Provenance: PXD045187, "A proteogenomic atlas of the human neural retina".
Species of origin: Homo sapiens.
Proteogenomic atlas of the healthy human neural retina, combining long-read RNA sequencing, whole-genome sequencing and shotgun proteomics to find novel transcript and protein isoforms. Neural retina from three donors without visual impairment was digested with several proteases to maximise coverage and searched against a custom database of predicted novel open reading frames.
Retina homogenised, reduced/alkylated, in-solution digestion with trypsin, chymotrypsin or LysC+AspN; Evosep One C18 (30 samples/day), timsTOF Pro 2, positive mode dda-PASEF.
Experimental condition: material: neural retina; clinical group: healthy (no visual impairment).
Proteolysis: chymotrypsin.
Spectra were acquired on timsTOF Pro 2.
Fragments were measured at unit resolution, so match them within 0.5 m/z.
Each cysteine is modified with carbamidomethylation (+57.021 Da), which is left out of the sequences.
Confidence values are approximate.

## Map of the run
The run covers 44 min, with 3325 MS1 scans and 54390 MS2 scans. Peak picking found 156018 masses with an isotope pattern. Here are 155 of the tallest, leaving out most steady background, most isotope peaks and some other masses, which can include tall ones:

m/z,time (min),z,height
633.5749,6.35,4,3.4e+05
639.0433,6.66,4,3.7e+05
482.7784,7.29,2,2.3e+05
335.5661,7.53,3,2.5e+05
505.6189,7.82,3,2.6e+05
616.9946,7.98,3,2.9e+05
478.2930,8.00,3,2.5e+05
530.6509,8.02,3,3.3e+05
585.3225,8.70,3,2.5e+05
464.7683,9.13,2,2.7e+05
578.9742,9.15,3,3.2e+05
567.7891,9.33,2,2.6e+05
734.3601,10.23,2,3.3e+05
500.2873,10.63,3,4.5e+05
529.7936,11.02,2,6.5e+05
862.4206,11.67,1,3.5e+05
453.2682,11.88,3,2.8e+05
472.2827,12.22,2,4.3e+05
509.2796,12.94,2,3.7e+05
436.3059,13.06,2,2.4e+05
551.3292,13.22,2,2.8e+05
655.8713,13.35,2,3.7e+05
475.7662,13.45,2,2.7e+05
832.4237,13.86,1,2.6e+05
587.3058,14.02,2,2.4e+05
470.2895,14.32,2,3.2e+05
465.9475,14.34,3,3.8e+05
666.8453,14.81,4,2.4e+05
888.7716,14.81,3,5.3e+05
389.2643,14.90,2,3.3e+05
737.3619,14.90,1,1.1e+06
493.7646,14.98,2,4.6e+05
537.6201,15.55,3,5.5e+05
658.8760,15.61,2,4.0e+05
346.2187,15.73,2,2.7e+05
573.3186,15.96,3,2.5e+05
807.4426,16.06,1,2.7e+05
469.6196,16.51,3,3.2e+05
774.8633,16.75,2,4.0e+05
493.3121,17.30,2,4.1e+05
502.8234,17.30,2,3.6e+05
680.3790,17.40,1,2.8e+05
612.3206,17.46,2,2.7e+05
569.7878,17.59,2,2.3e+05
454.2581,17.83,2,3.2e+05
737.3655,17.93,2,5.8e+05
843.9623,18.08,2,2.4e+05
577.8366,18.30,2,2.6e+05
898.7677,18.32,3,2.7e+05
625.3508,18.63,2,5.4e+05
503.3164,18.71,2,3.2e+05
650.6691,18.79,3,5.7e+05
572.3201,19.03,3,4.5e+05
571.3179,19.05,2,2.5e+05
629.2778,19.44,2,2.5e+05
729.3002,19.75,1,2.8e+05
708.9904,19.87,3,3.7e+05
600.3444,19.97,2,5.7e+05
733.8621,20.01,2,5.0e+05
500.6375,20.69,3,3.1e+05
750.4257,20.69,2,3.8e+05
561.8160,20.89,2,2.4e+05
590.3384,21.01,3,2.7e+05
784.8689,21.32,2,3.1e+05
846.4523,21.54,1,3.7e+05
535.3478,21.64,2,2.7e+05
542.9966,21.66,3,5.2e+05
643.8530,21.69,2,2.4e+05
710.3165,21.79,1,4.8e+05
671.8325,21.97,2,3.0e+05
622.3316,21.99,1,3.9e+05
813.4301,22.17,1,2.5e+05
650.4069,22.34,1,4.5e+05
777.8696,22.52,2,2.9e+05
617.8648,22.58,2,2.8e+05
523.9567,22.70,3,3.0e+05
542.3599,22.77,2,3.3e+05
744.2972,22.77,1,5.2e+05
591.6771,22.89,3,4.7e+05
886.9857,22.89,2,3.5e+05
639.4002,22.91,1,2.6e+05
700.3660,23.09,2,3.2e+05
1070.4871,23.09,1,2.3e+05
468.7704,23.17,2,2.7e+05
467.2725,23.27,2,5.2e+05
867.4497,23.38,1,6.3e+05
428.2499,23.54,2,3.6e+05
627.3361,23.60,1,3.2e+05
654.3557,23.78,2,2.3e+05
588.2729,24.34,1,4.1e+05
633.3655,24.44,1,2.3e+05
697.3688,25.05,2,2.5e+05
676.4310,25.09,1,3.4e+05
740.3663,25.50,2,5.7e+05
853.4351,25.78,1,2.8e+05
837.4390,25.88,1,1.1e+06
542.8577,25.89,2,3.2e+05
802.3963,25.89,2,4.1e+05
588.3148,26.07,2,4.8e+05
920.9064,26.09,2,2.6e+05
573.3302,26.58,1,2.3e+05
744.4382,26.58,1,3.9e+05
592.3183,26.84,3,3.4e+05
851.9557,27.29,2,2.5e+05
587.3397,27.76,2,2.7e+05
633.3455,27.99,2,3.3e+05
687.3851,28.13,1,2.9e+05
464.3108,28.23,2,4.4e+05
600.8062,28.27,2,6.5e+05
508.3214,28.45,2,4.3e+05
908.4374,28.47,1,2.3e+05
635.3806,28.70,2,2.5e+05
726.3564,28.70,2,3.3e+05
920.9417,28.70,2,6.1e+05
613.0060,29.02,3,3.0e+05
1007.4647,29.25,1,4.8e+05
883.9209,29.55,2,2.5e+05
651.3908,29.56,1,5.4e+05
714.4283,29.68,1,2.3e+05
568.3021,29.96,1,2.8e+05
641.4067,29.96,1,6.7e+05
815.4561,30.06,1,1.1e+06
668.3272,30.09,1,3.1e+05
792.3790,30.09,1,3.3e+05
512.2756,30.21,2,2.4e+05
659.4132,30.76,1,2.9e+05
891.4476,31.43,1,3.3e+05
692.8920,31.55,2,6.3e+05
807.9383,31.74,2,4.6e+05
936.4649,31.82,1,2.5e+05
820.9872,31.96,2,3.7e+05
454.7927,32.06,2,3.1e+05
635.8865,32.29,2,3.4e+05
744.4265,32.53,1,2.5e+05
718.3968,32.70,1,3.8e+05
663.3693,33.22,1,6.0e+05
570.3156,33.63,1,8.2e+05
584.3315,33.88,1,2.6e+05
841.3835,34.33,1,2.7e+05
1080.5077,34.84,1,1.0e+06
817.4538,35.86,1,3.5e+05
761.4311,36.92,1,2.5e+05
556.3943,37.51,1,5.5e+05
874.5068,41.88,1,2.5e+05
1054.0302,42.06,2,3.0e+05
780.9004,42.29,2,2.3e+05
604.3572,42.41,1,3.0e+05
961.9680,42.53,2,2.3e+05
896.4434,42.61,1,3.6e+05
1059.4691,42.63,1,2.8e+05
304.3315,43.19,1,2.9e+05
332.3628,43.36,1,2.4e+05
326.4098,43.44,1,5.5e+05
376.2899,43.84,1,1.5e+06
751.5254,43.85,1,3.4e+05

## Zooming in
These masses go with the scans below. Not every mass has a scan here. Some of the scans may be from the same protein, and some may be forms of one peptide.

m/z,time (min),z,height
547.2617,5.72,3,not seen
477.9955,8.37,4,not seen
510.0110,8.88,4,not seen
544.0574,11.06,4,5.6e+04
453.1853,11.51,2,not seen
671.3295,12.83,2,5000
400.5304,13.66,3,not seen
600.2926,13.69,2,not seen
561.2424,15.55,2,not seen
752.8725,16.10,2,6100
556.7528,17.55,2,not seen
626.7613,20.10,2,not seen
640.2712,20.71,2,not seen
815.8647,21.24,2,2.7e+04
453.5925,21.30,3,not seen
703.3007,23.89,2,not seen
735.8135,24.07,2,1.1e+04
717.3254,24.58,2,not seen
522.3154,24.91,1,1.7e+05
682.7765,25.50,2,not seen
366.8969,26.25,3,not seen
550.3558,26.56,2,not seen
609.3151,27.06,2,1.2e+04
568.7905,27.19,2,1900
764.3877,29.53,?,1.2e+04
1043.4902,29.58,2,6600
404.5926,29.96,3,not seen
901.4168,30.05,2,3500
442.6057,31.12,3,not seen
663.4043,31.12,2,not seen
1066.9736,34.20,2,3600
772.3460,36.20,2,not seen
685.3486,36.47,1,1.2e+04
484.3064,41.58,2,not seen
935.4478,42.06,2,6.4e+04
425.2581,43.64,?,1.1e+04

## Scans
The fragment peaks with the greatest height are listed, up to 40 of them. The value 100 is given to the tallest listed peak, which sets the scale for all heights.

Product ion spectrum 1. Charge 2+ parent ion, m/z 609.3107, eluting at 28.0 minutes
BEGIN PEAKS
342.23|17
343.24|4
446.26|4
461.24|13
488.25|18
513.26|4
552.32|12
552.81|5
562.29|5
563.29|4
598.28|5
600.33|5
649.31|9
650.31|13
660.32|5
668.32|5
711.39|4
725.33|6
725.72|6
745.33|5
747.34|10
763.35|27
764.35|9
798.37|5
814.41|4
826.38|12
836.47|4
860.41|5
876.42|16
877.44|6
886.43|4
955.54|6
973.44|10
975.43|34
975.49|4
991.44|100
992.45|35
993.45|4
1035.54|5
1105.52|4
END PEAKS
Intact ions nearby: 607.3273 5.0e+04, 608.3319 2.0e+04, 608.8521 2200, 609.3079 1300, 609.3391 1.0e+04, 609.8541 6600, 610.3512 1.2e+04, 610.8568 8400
Interpretation: LIDLNSTHGTF
Reliability: 0.99
From: Nuclear inhibitor of protein phosphatase 1 (PPP1R8, Q12972)
Ions assigned: 461.24 -> y4, 562.29 -> y5, 649.31 -> y6, 763.35 -> y7, 876.42 -> y8, 991.44 -> y9, 552.81 -> y10^2+, 342.23 -> b3, 745.33 -> y7-H2O, 973.44 -> y9-H2O, 552.32 -> b5-NH3, 1035.54 -> b10-NH3, 600.33 -> parent-H2O^2+, 764.35 -> y7 M+1, 992.45 -> y9 M+1

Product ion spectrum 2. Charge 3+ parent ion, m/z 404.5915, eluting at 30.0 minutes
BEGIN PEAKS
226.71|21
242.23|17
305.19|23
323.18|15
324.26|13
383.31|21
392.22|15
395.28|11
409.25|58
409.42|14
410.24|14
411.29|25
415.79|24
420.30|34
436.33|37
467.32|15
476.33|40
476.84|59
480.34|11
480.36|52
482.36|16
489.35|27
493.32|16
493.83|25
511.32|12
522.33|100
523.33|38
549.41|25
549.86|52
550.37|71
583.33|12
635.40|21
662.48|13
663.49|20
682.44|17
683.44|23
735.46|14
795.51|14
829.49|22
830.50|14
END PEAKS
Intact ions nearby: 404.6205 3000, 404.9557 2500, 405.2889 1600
Interpretation: LLRPPIISRF
Reliability: 0.99
From: Retinoschisin (RS1, O15537)
Ions assigned: 409.25 -> y3, 522.33 -> y4, 635.40 -> y5, 829.49 -> y7, 493.32 -> y8^2+, 549.86 -> y9^2+, 383.31 -> b3, 480.36 -> b4, 305.19 -> y2-NH3, 392.22 -> y3-NH3, 523.33 -> y4 M+1, 830.50 -> y7 M+1

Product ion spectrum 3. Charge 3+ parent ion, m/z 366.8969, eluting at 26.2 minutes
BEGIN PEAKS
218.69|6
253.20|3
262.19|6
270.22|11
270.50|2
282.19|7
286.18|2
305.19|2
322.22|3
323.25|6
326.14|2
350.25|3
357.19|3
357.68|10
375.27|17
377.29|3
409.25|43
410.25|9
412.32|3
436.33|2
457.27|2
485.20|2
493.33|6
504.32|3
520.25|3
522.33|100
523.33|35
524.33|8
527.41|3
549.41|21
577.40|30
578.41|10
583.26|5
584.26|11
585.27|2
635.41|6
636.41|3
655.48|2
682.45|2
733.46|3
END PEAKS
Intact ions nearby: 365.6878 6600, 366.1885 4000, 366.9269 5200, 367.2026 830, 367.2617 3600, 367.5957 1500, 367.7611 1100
Relative to scan 2, this peptide measures about 113.08 Da lighter. The peaks in common include scan 2's y3, y4, y5 and y8^2+. Moved by the same mass: scan 2's b3 to 270.22 (b2 here).
Interpretation: LRPPIISRF
Reliability: 0.99
From: Retinoschisin (RS1, O15537)
Ions assigned: 322.22 -> y2, 409.25 -> y3, 522.33 -> y4, 635.41 -> y5, 493.33 -> y8^2+, 270.22 -> b2, 577.40 -> b5, 305.19 -> y2-NH3, 504.32 -> y4-H2O, 357.68 -> y6-H2O^2+, 350.25 -> b3-NH3, 549.41 -> a5, 410.25 -> y3 M+1, 523.33 -> y4 M+1, 578.41 -> b5 M+1, 636.41 -> y5 M+1

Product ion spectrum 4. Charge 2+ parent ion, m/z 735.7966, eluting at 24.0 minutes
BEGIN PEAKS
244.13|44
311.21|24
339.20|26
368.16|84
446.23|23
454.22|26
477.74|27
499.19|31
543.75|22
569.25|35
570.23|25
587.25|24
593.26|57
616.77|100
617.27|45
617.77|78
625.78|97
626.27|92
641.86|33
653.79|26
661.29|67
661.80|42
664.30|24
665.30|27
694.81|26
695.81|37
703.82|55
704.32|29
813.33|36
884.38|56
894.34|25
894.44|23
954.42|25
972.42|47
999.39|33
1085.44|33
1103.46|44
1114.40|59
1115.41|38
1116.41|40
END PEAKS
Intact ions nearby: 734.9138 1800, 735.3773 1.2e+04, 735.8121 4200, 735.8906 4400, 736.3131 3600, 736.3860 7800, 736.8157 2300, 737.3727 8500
Interpretation: ENIDDAKDAMM(ox)AM
Reliability: 0.98
From: Cold-inducible RNA-binding protein (CIRBP, Q14011)
Ions assigned: 368.16 -> y3, 499.19 -> y4, 813.33 -> y7, 884.38 -> y8, 999.39 -> y9, 1114.40 -> y10, 244.13 -> b2, 587.25 -> b5, 972.42 -> b9, 1103.46 -> b10, 625.78 -> b11^2+, 661.29 -> b12^2+, 339.20 -> b3-H2O, 454.22 -> b4-H2O, 569.25 -> b5-H2O, 954.42 -> b9-H2O, 1085.44 -> b10-H2O, 570.23 -> y5 or b5-NH3, 1115.41 -> y10 M+1

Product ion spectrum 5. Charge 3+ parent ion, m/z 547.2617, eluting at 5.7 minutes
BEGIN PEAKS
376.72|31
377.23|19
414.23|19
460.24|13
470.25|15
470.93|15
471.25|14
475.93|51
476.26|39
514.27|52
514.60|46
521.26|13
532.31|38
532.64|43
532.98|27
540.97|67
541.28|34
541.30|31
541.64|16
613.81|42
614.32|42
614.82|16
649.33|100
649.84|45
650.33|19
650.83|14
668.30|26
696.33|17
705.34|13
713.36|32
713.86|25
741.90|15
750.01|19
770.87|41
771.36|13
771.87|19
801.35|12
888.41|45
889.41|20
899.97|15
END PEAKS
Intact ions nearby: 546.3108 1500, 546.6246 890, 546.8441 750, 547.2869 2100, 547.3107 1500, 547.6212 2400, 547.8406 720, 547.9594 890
Interpretation: VDQAGKSSDNRSRGY
Reliability: 0.99
From: Cold-inducible RNA-binding protein (CIRBP, Q14011)
Ions assigned: 376.72 -> y6^2+, 521.26 -> y9^2+, 613.81 -> y11^2+, 649.33 -> y12^2+, 713.36 -> y13^2+, 475.93 -> y13^3+, 770.87 -> y14^2+, 514.27 -> y14^3+, 414.23 -> b4, 888.41 -> b9, 668.30 -> b7-H2O, 541.28 -> parent-H2O^3+, 889.41 -> b9 M+1

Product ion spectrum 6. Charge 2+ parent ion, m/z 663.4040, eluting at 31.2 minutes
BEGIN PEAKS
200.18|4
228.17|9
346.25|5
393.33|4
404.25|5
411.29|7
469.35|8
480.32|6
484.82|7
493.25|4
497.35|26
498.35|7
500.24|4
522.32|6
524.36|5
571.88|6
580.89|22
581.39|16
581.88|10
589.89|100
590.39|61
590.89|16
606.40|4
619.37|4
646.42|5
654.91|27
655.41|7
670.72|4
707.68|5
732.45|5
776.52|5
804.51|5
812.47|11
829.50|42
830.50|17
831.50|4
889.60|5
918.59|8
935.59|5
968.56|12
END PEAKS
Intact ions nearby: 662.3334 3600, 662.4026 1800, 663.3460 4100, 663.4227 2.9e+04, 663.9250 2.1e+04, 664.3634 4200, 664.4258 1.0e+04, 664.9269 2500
Relative to scan 2, the neutral mass is about 114.04 Da heavier. Recurring here: that scan's y4 and y7. Shifted by that mass, divided by the ion's charge: scan 2's b3 to 497.35 (b4 here), y9^2+ to 606.40 (y10^2+ here).
Interpretation: NLLRPPIISRF
Reliability: 0.99
From: Retinoschisin (RS1, O15537)
Ions assigned: 522.32 -> y4, 732.45 -> y6, 829.50 -> y7, 606.40 -> y10^2+, 228.17 -> b2, 497.35 -> b4, 804.51 -> b7, 580.89 -> b10^2+, 812.47 -> y7-NH3, 968.56 -> y8-NH3, 480.32 -> b4-NH3, 200.18 -> a2, 469.35 -> a4, 776.52 -> a7, 889.60 -> a8, 498.35 -> b4 M+1, 830.50 -> y7 M+1

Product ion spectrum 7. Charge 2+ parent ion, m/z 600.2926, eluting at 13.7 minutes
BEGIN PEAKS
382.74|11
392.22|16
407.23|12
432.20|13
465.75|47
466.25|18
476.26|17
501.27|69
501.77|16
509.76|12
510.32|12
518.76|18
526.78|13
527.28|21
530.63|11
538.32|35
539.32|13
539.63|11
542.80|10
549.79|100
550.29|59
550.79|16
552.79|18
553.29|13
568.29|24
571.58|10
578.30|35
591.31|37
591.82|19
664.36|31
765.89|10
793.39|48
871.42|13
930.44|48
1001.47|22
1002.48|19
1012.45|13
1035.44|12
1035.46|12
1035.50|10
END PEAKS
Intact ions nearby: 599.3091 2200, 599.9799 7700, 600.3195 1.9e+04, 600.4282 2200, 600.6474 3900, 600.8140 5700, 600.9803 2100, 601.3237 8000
Interpretation: TPAHEENVRF
Reliability: 0.99
From: Mapk-regulated corepressor-interacting protein 1 (MCRIP1, C9JLW8)
Ions assigned: 664.36 -> y5, 793.39 -> y6, 930.44 -> y7, 465.75 -> y7^2+, 1001.47 -> y8, 501.27 -> y8^2+, 549.79 -> y9^2+, 407.23 -> b4, 591.31 -> parent-H2O^2+

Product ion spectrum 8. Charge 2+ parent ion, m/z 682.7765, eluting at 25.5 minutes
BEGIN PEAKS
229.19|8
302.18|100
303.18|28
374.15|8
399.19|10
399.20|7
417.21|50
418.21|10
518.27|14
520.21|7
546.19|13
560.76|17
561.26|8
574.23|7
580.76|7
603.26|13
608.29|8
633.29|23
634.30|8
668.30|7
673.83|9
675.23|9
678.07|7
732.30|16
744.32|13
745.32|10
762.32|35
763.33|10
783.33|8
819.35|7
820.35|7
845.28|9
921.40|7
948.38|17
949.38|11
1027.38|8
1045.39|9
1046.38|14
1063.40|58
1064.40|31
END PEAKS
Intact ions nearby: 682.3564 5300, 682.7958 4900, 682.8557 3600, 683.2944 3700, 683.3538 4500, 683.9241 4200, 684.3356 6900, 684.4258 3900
Interpretation: LSSTEDEGEDPW
Reliability: 0.99
From: Retinoschisin (RS1, O15537)
Ions assigned: 302.18 -> y2, 417.21 -> y3, 546.19 -> y4, 603.26 -> y5, 732.30 -> y6, 518.27 -> b5, 633.29 -> b6, 762.32 -> b7, 819.35 -> b8, 948.38 -> b9, 1063.40 -> b10, 399.19 -> y3-H2O, 744.32 -> b7-H2O, 1045.39 -> b10-H2O, 673.83 -> parent-H2O^2+, 418.21 -> y3 M+1, 634.30 -> b6 M+1, 763.33 -> b7 M+1, 949.38 -> b9 M+1, 1064.40 -> b10 M+1

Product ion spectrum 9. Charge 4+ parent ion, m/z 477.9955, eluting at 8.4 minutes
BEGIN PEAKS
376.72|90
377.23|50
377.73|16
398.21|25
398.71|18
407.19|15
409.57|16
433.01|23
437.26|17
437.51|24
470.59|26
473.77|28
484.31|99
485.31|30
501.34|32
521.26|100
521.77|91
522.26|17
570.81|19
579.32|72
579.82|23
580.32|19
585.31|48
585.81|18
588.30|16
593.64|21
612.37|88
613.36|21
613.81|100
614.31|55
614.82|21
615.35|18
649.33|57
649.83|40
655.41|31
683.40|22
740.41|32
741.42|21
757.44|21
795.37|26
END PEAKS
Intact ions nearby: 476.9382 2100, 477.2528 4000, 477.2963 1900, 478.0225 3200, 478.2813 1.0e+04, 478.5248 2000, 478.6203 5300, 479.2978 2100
Relative to scan 5, this peptide measures about 269.19 Da heavier. The peaks in common include that scan's y9^2+, y11^2+ and y12^2+. Moved by the same mass: that scan's b4 to 683.40 (b6 here).
Interpretation: IRVDQAGKSSDNRSRGY
Reliability: 0.99
From: Cold-inducible RNA-binding protein (CIRBP, Q14011)
Ions assigned: 521.26 -> y9^2+, 585.31 -> y10^2+, 613.81 -> y11^2+, 649.33 -> y12^2+, 484.31 -> b4, 612.37 -> b5, 683.40 -> b6, 740.41 -> b7, 579.32 -> b11^2+, 473.77 -> parent-H2O^4+, 485.31 -> b4 M+1, 613.36 -> b5 M+1

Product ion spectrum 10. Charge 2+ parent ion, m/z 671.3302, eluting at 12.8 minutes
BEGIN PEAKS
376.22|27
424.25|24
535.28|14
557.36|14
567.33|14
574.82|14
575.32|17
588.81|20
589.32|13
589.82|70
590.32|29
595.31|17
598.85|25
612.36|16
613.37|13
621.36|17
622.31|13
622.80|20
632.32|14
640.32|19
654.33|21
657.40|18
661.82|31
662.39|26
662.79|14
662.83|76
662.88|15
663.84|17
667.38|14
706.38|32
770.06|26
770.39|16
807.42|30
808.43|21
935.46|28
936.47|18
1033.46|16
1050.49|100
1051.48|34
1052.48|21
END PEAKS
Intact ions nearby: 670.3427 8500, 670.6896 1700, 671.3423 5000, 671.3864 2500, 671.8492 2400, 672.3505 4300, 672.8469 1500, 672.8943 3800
Interpretation: YKDQTGNNRVF
Reliability: 0.99
From: Retinoschisin (RS1, O15537)
Ions assigned: 706.38 -> y6, 935.46 -> y8, 1050.49 -> y9, 589.82 -> y10^2+, 632.32 -> y5-NH3, 1033.46 -> y9-NH3, 535.28 -> b4 or y4, 807.42 -> y7 or b7, 662.39 -> parent-H2O^2+, 936.47 -> y8 M+1, 1051.48 -> y9 M+1

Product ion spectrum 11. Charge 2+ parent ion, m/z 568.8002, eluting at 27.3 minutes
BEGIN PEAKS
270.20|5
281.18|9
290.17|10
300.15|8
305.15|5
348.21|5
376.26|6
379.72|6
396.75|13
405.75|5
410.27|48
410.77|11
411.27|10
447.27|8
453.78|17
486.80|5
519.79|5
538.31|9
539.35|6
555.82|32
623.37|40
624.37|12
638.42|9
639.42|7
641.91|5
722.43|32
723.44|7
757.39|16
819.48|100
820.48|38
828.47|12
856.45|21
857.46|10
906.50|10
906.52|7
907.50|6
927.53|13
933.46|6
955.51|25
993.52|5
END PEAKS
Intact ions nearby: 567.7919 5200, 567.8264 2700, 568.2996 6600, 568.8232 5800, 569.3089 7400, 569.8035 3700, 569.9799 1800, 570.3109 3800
Interpretation: (ac)-TSSPVSRVVY
Reliability: 0.99
From: Mapk-regulated corepressor-interacting protein 1 (MCRIP1, C9JLW8)
Ions assigned: 281.18 -> y2, 623.37 -> y5, 722.43 -> y6, 819.48 -> y7, 410.27 -> y7^2+, 906.50 -> y8, 453.78 -> y8^2+, 993.52 -> y9, 757.39 -> b7, 856.45 -> b8, 955.51 -> b9, 300.15 -> b3-H2O, 290.17 -> a3, 828.47 -> a8, 927.53 -> a9, 624.37 -> y5 M+1, 723.44 -> y6 M+1, 820.48 -> y7 M+1, 857.46 -> b8 M+1

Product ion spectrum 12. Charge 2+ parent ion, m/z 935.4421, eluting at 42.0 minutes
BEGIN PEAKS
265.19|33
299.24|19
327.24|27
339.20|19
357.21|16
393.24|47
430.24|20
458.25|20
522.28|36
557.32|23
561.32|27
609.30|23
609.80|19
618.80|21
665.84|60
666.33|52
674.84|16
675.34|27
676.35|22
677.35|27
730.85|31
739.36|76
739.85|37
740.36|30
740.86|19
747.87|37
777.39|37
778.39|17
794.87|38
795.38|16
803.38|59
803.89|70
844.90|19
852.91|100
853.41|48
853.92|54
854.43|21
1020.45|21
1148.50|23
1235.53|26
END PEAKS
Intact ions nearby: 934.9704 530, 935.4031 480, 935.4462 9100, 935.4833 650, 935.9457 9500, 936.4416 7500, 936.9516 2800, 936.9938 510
Interpretation: VGGLSFDTNEQSLEQVF
Reliability: 0.99
From: Cold-inducible RNA-binding protein (CIRBP, Q14011)
Ions assigned: 265.19 -> y2, 393.24 -> y3, 522.28 -> y4, 327.24 -> b4, 561.32 -> b6, 676.35 -> b7, 777.39 -> b8, 1020.45 -> b10, 1148.50 -> b11, 1235.53 -> b12, 299.24 -> a4, 778.39 -> b8 M+1

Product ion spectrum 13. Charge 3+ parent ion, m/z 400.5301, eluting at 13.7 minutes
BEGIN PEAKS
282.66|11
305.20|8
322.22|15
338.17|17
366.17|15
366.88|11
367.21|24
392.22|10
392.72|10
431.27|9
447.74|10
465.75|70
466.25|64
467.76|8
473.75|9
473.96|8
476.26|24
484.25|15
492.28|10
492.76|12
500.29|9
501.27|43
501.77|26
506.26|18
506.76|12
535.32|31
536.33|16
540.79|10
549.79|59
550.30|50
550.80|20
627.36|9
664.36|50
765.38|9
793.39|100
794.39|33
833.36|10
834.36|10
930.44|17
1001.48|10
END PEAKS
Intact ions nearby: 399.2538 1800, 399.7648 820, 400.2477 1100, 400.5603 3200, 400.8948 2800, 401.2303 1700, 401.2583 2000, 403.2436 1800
The same neutral mass as scan 7, at another charge and at about the same time. Shared peaks include scan 7's y5, y6, y7, y7^2+, y8, y8^2+ and y9^2+.
Interpretation: TPAHEENVRF
Reliability: 0.99
From: Mapk-regulated corepressor-interacting protein 1 (MCRIP1, C9JLW8)
Ions assigned: 322.22 -> y2, 535.32 -> y4, 664.36 -> y5, 793.39 -> y6, 930.44 -> y7, 465.75 -> y7^2+, 1001.48 -> y8, 501.27 -> y8^2+, 549.79 -> y9^2+, 367.21 -> y9^3+, 305.20 -> y2-NH3, 492.28 -> y8-H2O^2+, 540.79 -> y9-H2O^2+, 794.39 -> y6 M+1

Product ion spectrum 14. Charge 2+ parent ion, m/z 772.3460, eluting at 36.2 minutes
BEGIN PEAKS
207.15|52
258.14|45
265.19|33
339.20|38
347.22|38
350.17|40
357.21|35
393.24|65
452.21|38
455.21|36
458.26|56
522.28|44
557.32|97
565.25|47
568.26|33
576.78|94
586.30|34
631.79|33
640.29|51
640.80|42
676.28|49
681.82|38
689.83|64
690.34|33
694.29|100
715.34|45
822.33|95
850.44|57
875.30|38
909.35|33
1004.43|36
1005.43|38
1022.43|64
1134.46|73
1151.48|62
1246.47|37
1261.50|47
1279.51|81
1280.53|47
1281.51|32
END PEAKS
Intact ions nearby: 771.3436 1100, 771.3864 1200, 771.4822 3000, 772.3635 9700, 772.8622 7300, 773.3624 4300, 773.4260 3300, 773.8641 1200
Against scan 12, the neutral mass is about 326.19 Da lighter. The peaks in common include scan 12's y2, y3 and y4. Shifted by that mass: scan 12's b7 to 350.17 (b3 here), b10 to 694.29 (b6 here), b11 to 822.33 (b7 here), b12 to 909.35 (b8 here).
Interpretation: SFDTNEQSLEQVF
Reliability: 0.99
From: Cold-inducible RNA-binding protein (CIRBP, Q14011)
Ions assigned: 265.19 -> y2, 393.24 -> y3, 522.28 -> y4, 850.44 -> y7, 350.17 -> b3, 565.25 -> b5, 694.29 -> b6, 822.33 -> b7, 909.35 -> b8, 1022.43 -> b9, 1151.48 -> b10, 1279.51 -> b11, 676.28 -> b6-H2O, 1004.43 -> b9-H2O, 1261.50 -> b11-H2O, 207.15 -> a2, 1280.53 -> b11 M+1

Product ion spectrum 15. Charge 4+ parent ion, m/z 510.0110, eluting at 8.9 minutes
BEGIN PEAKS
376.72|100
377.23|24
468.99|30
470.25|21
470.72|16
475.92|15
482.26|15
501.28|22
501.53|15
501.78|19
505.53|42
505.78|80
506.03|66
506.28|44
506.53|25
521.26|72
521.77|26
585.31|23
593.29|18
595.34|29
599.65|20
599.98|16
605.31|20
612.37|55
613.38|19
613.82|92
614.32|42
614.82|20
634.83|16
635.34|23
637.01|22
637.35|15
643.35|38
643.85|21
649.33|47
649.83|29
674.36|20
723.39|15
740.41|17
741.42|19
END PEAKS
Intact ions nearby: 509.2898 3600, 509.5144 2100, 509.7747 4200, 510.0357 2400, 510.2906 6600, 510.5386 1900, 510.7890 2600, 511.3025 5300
Relative to scan 9, the neutral mass is about 128.06 Da heavier. Shared peaks include that scan's y9^2+, y10^2+, y11^2+ and y12^2+. Moved by the same mass, divided by the ion's charge: that scan's b4 to 612.37 (b5 here), b5 to 740.41 (b6 here), b11^2+ to 643.35 (b12^2+ here).
Interpretation: QIRVDQAGKSSDNRSRGY
Reliability: 0.99
From: Cold-inducible RNA-binding protein (CIRBP, Q14011)
Ions assigned: 482.26 -> y4, 376.72 -> y6^2+, 521.26 -> y9^2+, 585.31 -> y10^2+, 613.82 -> y11^2+, 649.33 -> y12^2+, 612.37 -> b5, 740.41 -> b6, 643.35 -> b12^2+, 595.34 -> b5-NH3, 723.39 -> b6-NH3, 505.78 -> parent-H2O^4+, 613.38 -> b5 M+1

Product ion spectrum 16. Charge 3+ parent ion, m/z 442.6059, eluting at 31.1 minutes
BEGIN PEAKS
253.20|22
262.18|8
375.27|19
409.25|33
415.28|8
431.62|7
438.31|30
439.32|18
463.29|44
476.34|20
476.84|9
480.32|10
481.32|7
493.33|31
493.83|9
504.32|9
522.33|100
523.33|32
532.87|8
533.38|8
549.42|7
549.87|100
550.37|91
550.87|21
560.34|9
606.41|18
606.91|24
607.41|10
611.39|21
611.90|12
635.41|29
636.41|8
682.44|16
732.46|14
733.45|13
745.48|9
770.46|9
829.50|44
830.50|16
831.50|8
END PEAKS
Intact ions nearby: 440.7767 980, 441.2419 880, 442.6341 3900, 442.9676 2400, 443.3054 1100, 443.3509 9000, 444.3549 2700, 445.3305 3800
Same neutral mass as scan 6, at another charge and at about the same time. Recurring here: that scan's y4, y6, y7 and y10^2+.
Interpretation: NLLRPPIISRF
Reliability: 0.99
From: Retinoschisin (RS1, O15537)
Ions assigned: 409.25 -> y3, 522.33 -> y4, 635.41 -> y5, 732.46 -> y6, 829.50 -> y7, 415.28 -> y7^2+, 493.33 -> y8^2+, 549.87 -> y9^2+, 606.41 -> y10^2+, 504.32 -> y4-H2O, 480.32 -> b4-NH3, 523.33 -> y4 M+1, 636.41 -> y5 M+1, 830.50 -> y7 M+1

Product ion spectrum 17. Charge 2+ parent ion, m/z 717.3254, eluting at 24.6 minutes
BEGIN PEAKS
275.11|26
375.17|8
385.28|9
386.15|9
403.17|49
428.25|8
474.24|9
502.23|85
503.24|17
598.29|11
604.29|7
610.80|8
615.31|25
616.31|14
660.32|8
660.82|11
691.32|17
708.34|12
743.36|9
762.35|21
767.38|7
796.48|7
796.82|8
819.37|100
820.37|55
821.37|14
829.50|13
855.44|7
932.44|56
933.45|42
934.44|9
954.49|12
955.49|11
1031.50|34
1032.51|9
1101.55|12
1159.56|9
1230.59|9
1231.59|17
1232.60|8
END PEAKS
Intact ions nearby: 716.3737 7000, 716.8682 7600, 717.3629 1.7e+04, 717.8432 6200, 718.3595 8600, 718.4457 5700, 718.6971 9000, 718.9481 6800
Interpretation: NCQVIGASVDSHF
Reliability: 0.99
From: Peroxiredoxin-1 (PRDX1, Q06830)
Ions assigned: 604.29 -> y5, 691.32 -> y6, 762.35 -> y7, 819.37 -> y8, 932.44 -> y9, 1031.50 -> y10, 1159.56 -> y11, 660.32 -> y12^2+, 275.11 -> b2, 403.17 -> b3, 502.23 -> b4, 615.31 -> b5, 743.36 -> b7, 385.28 -> b3-H2O, 598.29 -> b5-NH3, 375.17 -> a3, 474.24 -> a4, 708.34 -> parent-H2O^2+, 503.24 -> b4 M+1, 820.37 -> y8 M+1, 933.45 -> y9 M+1, 1032.51 -> y10 M+1

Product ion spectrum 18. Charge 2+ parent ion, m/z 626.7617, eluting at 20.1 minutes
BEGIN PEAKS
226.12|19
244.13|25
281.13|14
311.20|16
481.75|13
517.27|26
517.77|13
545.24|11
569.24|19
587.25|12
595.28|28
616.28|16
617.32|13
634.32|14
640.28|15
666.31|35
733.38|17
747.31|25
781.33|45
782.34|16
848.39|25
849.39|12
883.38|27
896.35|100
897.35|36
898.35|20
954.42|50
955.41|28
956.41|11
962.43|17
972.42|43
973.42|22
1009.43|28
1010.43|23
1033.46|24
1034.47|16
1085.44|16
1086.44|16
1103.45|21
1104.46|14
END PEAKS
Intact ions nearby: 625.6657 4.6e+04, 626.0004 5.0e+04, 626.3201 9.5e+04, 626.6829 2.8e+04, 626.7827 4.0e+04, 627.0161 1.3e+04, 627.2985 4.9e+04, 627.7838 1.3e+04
Against scan 4, the neutral mass is about 218.07 Da lighter. Shared peaks include scan 4's b2, b5, b9 and b10. Shifted by that mass: scan 4's y4 to 281.13 (y2 here), y7 to 595.28 (y5 here), y8 to 666.31 (y6 here), y9 to 781.33 (y7 here), y10 to 896.35 (y8 here).
Interpretation: ENIDDAKDAMM
Reliability: 0.99
From: Cold-inducible RNA-binding protein (CIRBP, Q14011)
Ions assigned: 281.13 -> y2, 595.28 -> y5, 666.31 -> y6, 781.33 -> y7, 896.35 -> y8, 1009.43 -> y9, 244.13 -> b2, 587.25 -> b5, 972.42 -> b9, 1103.45 -> b10, 226.12 -> b2-H2O, 569.24 -> b5-H2O, 640.28 -> b6-H2O, 883.38 -> b8-H2O, 954.42 -> b9-H2O, 1085.44 -> b10-H2O, 782.34 -> y7 M+1, 897.35 -> y8 M+1, 973.42 -> b9 M+1, 1010.43 -> y9 M+1, 1104.46 -> b10 M+1

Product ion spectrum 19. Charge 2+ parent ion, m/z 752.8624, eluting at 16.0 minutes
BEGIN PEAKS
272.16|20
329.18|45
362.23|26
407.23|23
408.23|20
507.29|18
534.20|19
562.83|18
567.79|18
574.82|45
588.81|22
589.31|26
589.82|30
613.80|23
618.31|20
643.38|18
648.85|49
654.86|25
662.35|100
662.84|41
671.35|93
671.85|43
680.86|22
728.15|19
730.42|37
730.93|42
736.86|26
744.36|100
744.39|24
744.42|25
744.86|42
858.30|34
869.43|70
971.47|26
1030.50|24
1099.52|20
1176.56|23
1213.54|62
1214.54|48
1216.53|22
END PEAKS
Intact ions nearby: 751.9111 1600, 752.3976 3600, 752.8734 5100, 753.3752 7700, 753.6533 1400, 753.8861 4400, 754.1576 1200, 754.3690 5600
Compared with scan 10, the neutral mass is about 163.06 Da heavier. Moved by the same mass, divided by the ion's charge: that scan's y6 to 869.43 (y7 here), y9 to 1213.54 (y10 here), y10^2+ to 671.35 (y11^2+ here).
Interpretation: YKDQTGNNRVFY
Reliability: 0.99
From: Retinoschisin (RS1, O15537)
Ions assigned: 329.18 -> y2, 869.43 -> y7, 1213.54 -> y10, 671.35 -> y11^2+, 407.23 -> b3, 1176.56 -> b10, 588.81 -> b10^2+, 618.31 -> b5-H2O, 507.29 -> a4, 662.35 -> b11^2+ or y11-H2O^2+, 1214.54 -> y10 M+1

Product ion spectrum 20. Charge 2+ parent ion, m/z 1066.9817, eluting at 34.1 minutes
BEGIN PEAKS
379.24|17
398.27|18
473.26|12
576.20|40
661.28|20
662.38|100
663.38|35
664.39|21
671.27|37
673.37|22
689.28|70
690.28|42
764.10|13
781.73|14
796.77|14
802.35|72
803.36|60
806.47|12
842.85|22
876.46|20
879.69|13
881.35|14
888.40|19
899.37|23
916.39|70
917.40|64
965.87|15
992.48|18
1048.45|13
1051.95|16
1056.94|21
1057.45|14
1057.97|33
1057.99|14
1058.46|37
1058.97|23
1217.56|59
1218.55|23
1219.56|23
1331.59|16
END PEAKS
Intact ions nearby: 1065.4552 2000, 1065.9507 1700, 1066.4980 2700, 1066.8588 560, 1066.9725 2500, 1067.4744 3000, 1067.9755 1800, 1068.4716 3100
Interpretation: SEDDEIINPEDVDPSVGRF
Reliability: 0.90
From: Nuclear inhibitor of protein phosphatase 1 (PPP1R8, Q12972)
Ions assigned: 379.24 -> y3, 662.38 -> y6, 876.46 -> y8, 1217.56 -> y11, 1331.59 -> y12, 576.20 -> b5, 689.28 -> b6, 802.35 -> b7, 916.39 -> b8, 671.27 -> b6-H2O, 899.37 -> b8-NH3, 661.28 -> a6, 888.40 -> a8, 1058.46 -> parent-H2O^2+, 663.38 -> y6 M+1, 1218.55 -> y11 M+1

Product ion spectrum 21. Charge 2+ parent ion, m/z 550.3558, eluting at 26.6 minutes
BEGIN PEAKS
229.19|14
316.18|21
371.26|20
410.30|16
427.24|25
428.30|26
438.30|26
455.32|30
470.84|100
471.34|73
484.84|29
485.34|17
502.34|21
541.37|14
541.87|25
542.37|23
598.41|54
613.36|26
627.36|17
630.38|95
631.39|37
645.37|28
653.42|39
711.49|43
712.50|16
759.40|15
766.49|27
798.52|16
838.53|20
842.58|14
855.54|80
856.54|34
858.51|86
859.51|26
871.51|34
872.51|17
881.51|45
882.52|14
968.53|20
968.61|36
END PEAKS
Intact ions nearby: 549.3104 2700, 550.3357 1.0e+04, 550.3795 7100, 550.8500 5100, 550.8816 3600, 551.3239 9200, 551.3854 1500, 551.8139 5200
Interpretation: KEIKVISGIL
Reliability: 0.98
From: Retinoschisin (RS1, O15537)
Ions assigned: 502.34 -> y5, 842.58 -> y8, 371.26 -> b3, 598.41 -> b5, 711.49 -> b6, 798.52 -> b7, 855.54 -> b8, 428.30 -> b8^2+, 968.61 -> b9, 484.84 -> b9^2+, 838.53 -> b8-NH3, 471.34 -> a4, 541.37 -> parent-H2O^2+, 856.54 -> b8 M+1

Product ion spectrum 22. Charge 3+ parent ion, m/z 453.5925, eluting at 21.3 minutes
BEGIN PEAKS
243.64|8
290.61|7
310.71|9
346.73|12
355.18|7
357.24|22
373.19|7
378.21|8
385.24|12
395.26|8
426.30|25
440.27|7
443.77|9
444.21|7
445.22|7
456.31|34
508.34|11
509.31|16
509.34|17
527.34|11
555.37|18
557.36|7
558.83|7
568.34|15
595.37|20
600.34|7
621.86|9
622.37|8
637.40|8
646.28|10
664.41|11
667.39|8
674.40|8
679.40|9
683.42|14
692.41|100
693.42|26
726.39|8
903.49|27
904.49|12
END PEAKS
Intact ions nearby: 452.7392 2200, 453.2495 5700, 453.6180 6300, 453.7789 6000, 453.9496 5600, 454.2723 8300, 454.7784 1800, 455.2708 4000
Interpretation: VEKVPNPSLKTF
Reliability: 0.99
From: Mapk-regulated corepressor-interacting protein 1 (MCRIP1, C9JLW8)
Ions assigned: 395.26 -> y3, 508.34 -> y4, 595.37 -> y5, 692.41 -> y6, 346.73 -> y6^2+, 903.49 -> y8, 357.24 -> b3, 456.31 -> b4, 667.39 -> b6, 426.30 -> b8^2+, 378.21 -> y3-NH3, 674.40 -> y6-H2O, 693.42 -> y6 M+1, 904.49 -> y8 M+1

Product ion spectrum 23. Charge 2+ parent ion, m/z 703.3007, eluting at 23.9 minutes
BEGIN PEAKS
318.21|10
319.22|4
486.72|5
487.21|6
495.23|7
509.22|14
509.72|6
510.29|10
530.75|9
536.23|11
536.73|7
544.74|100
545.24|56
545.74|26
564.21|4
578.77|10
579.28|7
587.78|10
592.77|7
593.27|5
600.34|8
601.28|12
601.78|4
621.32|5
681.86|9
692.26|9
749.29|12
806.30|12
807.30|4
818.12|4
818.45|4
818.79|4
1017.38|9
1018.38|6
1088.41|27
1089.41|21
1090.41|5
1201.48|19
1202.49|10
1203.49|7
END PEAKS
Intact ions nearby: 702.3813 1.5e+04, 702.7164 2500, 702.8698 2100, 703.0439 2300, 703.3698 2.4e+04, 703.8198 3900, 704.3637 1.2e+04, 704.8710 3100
Interpretation: KCDCQGGPNALW
Reliability: 0.99
From: Retinoschisin (RS1, O15537)
Ions assigned: 318.21 -> y2, 600.34 -> y5, 564.21 -> b4, 692.26 -> b5, 749.29 -> b6, 806.30 -> b7, 1017.38 -> b9, 509.22 -> b9^2+, 1088.41 -> b10, 544.74 -> b10^2+, 1201.48 -> b11, 601.28 -> b11^2+, 536.23 -> a4, 807.30 -> b7 M+1, 1018.38 -> b9 M+1, 1089.41 -> b10 M+1, 1202.49 -> b11 M+1

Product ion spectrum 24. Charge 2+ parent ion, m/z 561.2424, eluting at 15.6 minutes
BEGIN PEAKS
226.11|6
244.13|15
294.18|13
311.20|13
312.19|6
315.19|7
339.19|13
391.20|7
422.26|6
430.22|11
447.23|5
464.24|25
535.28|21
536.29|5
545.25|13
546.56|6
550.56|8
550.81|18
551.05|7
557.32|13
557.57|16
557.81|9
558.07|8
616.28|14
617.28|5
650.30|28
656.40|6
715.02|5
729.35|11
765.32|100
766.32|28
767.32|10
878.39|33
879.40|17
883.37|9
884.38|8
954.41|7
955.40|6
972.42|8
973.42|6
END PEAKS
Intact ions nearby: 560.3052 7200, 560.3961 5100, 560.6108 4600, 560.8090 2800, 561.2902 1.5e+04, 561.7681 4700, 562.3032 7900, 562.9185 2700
Compared with scan 18, the neutral mass is about 131.04 Da lighter. The peaks in common include scan 18's b2 and b9. Shifted by that mass: scan 18's y5 to 464.24 (y4 here), y6 to 535.28 (y5 here), y7 to 650.30 (y6 here), y8 to 765.32 (y7 here), y9 to 878.39 (y8 here).
Interpretation: ENIDDAKDAM
Reliability: 0.99
From: Cold-inducible RNA-binding protein (CIRBP, Q14011)
Ions assigned: 464.24 -> y4, 535.28 -> y5, 650.30 -> y6, 765.32 -> y7, 878.39 -> y8, 244.13 -> b2, 972.42 -> b9, 447.23 -> y4-NH3, 226.11 -> b2-H2O, 339.19 -> b3-H2O, 883.37 -> b8-H2O, 954.41 -> b9-H2O, 536.29 -> y5 M+1, 766.32 -> y7 M+1, 879.40 -> y8 M+1, 973.42 -> b9 M+1

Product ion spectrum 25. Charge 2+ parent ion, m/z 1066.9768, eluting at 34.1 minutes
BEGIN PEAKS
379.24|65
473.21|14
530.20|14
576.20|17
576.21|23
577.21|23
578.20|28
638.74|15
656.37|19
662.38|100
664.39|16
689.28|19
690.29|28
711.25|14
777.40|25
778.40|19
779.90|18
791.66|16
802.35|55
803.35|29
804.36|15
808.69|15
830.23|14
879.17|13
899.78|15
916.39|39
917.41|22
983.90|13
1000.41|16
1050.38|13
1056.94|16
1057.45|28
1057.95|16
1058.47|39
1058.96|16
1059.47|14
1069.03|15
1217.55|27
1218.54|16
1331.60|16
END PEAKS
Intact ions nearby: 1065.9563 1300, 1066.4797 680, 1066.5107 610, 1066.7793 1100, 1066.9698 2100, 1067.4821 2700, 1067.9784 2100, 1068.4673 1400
Same precursor as scan 20 and at about the same time. Recurring here: that scan's b5, b6, b7, b8, y3, y6, y11 and y12.
Interpretation: SEDDEIINPEDVDPSVGRF
Reliability: 0.90
From: Nuclear inhibitor of protein phosphatase 1 (PPP1R8, Q12972)
Ions assigned: 379.24 -> y3, 662.38 -> y6, 777.40 -> y7, 1217.55 -> y11, 1331.60 -> y12, 576.21 -> b5, 689.28 -> b6, 802.35 -> b7, 916.39 -> b8, 1058.47 -> parent-H2O^2+, 803.35 -> b7 M+1, 917.41 -> b8 M+1, 1218.54 -> y11 M+1

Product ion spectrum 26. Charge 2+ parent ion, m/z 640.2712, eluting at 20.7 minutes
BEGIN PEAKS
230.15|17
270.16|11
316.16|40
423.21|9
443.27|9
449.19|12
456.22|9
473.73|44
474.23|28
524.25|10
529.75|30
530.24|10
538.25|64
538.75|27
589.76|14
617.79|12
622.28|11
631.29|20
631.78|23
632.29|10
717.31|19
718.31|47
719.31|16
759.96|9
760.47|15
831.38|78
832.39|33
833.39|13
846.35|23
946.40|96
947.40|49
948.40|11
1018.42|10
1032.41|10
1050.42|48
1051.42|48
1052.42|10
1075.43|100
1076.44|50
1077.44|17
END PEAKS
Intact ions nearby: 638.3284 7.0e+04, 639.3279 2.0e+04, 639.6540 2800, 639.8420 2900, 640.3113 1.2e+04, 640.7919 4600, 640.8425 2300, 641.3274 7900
Interpretation: TQGRCDIDEW
Reliability: 0.99
From: Retinoschisin (RS1, O15537)
Ions assigned: 449.19 -> y3, 1050.42 -> y8, 589.76 -> y9^2+, 230.15 -> b2, 443.27 -> b4, 718.31 -> b6, 831.38 -> b7, 946.40 -> b8, 473.73 -> b8^2+, 1075.43 -> b9, 538.25 -> b9^2+, 316.16 -> y2-H2O, 1032.41 -> y8-H2O, 270.16 -> b3-NH3, 631.29 -> parent-H2O^2+, 719.31 -> b6 M+1, 832.39 -> b7 M+1, 947.40 -> b8 M+1, 1076.44 -> b9 M+1

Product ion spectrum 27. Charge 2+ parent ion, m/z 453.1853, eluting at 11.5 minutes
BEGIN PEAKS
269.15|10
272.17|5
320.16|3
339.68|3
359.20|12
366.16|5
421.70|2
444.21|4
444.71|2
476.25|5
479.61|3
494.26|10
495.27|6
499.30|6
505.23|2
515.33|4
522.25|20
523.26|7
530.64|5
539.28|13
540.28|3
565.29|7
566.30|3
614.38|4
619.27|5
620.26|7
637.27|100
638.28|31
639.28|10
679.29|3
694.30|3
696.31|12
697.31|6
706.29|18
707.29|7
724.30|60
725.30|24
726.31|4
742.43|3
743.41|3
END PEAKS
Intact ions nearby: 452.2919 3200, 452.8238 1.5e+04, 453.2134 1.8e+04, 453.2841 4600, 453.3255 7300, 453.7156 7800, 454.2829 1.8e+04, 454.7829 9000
Interpretation: RDSYDSY
Reliability: 0.99
From: Cold-inducible RNA-binding protein (CIRBP, Q14011)
Ions assigned: 269.15 -> y2, 272.17 -> b2, 359.20 -> b3, 522.25 -> b4, 637.27 -> b5, 724.30 -> b6, 366.16 -> y3-H2O, 505.23 -> b4-NH3, 619.27 -> b5-H2O, 620.26 -> b5-NH3, 706.29 -> b6-H2O, 494.26 -> a4, 696.31 -> a6, 444.21 -> parent-H2O^2+, 523.26 -> b4 M+1, 638.28 -> b5 M+1, 725.30 -> b6 M+1

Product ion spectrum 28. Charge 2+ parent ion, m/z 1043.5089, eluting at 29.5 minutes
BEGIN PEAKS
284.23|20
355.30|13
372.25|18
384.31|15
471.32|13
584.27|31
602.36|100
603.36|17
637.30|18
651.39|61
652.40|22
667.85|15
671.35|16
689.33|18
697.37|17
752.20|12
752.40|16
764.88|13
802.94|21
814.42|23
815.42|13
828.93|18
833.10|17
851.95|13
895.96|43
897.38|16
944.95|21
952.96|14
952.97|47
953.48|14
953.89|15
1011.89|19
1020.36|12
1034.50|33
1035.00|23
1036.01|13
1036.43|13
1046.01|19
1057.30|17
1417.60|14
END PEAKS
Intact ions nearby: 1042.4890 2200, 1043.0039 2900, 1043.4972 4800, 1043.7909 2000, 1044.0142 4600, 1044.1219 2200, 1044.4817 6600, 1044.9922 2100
Interpretation: KATAVMPDGQFKDISLSDY
Reliability: 0.99
From: Peroxiredoxin-1 (PRDX1, Q06830)
Ions assigned: 384.31 -> y3, 584.27 -> y5, 697.37 -> y6, 372.25 -> b4, 471.32 -> b5, 602.36 -> b6, 814.42 -> b8, 851.95 -> b16^2+, 895.96 -> b17^2+, 952.97 -> b18^2+, 284.23 -> b3-NH3, 355.30 -> b4-NH3, 671.35 -> a7, 1034.50 -> parent-H2O^2+, 603.36 -> b6 M+1, 815.42 -> b8 M+1

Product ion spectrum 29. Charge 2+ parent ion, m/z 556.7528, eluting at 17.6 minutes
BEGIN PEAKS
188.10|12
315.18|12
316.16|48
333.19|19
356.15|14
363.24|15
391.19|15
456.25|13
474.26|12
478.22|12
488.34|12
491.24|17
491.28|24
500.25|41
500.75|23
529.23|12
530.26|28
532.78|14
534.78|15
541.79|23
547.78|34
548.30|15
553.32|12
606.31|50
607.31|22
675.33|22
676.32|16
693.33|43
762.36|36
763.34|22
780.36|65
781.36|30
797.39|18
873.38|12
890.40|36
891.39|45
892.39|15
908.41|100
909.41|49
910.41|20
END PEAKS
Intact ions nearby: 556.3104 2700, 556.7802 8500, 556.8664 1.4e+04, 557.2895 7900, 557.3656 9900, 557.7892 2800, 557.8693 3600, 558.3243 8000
Interpretation: SKFQDSSQW
Reliability: 0.99
From: Retinoschisin (RS1, O15537)
Ions assigned: 333.19 -> y2, 363.24 -> b3, 491.28 -> b4, 606.31 -> b5, 693.33 -> b6, 780.36 -> b7, 908.41 -> b8, 315.18 -> y2-H2O, 316.16 -> y2-NH3, 474.26 -> b4-NH3, 675.33 -> b6-H2O, 762.36 -> b7-H2O, 890.40 -> b8-H2O, 891.39 -> b8-NH3, 188.10 -> a2, 547.78 -> parent-H2O^2+, 607.31 -> b5 M+1, 781.36 -> b7 M+1, 892.39 -> b8-NH3 M+1, 909.41 -> b8 M+1

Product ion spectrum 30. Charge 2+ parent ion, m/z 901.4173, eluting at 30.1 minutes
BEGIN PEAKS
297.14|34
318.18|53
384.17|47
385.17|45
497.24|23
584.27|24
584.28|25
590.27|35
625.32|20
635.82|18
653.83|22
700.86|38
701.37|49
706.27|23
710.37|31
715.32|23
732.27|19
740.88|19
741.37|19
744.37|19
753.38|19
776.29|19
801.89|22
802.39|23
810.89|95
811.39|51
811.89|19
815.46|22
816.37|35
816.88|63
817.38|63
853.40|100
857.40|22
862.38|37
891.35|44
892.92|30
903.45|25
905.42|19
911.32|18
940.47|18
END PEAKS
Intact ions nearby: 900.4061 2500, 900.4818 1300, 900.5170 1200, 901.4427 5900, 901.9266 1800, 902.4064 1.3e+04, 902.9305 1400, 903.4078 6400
Relative to scan 28, the neutral mass is about 284.18 Da lighter. The peaks in common include that scan's y3 and y5. Shifted by that mass, divided by the ion's charge: that scan's b6 to 318.18 (b3 here), b17^2+ to 753.38 (b14^2+ here), b18^2+ to 810.89 (b15^2+ here).
Interpretation: AVM(ox)PDGQFKDISLSDY
Reliability: 0.98
From: Peroxiredoxin-1 (PRDX1, Q06830)
Ions assigned: 297.14 -> y2, 384.17 -> y3, 497.24 -> y4, 584.28 -> y5, 940.47 -> y8, 816.37 -> y14^2+, 318.18 -> b3, 715.32 -> b7, 862.38 -> b8, 753.38 -> b14^2+, 810.89 -> b15^2+

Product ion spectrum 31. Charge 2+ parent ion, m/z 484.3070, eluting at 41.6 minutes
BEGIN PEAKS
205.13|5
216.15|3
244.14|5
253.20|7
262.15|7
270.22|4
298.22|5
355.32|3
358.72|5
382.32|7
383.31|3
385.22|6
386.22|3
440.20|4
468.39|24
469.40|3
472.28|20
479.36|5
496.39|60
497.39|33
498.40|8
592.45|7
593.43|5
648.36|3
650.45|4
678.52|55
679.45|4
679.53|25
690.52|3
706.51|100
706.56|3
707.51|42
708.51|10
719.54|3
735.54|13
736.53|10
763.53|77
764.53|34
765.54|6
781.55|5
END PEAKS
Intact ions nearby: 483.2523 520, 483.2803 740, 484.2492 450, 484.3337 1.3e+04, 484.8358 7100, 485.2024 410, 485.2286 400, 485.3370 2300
Interpretation: IRLIPLGW
Reliability: 0.99
From: Retinoschisin (RS1, O15537)
Ions assigned: 205.13 -> y1, 262.15 -> y2, 472.28 -> y4, 270.22 -> b2, 383.31 -> b3, 496.39 -> b4, 593.43 -> b5, 706.51 -> b6, 763.53 -> b7, 244.14 -> y2-H2O, 253.20 -> b2-NH3, 479.36 -> b4-NH3, 355.32 -> a3, 468.39 -> a4, 735.54 -> a7, 764.53 -> b7 M+1

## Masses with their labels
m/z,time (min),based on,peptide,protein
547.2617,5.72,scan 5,VDQAGKSSDNRSRGY,CIRBP
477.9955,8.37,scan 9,IRVDQAGKSSDNRSRGY,CIRBP
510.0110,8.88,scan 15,QIRVDQAGKSSDNRSRGY,CIRBP
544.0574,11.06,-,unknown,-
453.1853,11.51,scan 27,RDSYDSY,CIRBP
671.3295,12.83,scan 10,YKDQTGNNRVF,RS1
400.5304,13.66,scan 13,TPAHEENVRF,MCRIP1
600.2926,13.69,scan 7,TPAHEENVRF,MCRIP1
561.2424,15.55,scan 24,ENIDDAKDAM,CIRBP
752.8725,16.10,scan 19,YKDQTGNNRVFY,RS1
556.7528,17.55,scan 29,SKFQDSSQW,RS1
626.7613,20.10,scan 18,ENIDDAKDAMM,CIRBP
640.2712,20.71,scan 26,TQGRCDIDEW,RS1
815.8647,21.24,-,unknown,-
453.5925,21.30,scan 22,VEKVPNPSLKTF,MCRIP1
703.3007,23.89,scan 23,KCDCQGGPNALW,RS1
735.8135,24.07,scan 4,ENIDDAKDAMM(ox)AM,CIRBP
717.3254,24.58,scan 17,NCQVIGASVDSHF,PRDX1
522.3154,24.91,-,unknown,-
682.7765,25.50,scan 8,LSSTEDEGEDPW,RS1
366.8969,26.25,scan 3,LRPPIISRF,RS1
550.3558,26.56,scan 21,KEIKVISGIL,RS1
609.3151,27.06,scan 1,LIDLNSTHGTF,PPP1R8
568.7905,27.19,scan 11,(ac)-TSSPVSRVVY,MCRIP1
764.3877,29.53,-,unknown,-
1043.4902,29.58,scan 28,KATAVMPDGQFKDISLSDY,PRDX1
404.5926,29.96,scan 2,LLRPPIISRF,RS1
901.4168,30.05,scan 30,AVM(ox)PDGQFKDISLSDY,PRDX1
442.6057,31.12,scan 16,NLLRPPIISRF,RS1
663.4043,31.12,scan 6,NLLRPPIISRF,RS1
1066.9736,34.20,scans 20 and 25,SEDDEIINPEDVDPSVGRF,PPP1R8
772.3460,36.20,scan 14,SFDTNEQSLEQVF,CIRBP
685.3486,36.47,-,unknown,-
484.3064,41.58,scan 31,IRLIPLGW,RS1
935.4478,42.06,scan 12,VGGLSFDTNEQSLEQVF,CIRBP
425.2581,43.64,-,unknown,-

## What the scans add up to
- Scans 1, 20 and 25: 2 peptides of Nuclear inhibitor of protein phosphatase 1 (PPP1R8, Q12972). These scans cover residues 85-95 and 204-222 of its 351 residues.
- Scans 2, 3, 6, 8, 10, 16, 19, 21, 23, 26, 29 and 31: 11 peptides of Retinoschisin (RS1, O15537). These scans cover residues 22-33, 39-50, 114-122, 128-147, 166-177 and 188-206 of its 224 residues.
- Scans 4, 5, 9, 12, 14, 15, 18, 24 and 27: 9 peptides of Cold-inducible RNA-binding protein (CIRBP, Q14011). These scans cover residues 10-26, 55-67, 76-93 and 161-167 of its 172 residues.
- Scans 7, 11, 13 and 22: 3 peptides of Mapk-regulated corepressor-interacting protein 1 (MCRIP1, C9JLW8). These scans cover residues 2-11, 30-39 and 67-78 of its 97 residues.
- Scans 17, 28 and 30: 3 peptides of Peroxiredoxin-1 (PRDX1, Q06830). These scans cover residues 16-34 and 70-82 of its 199 residues.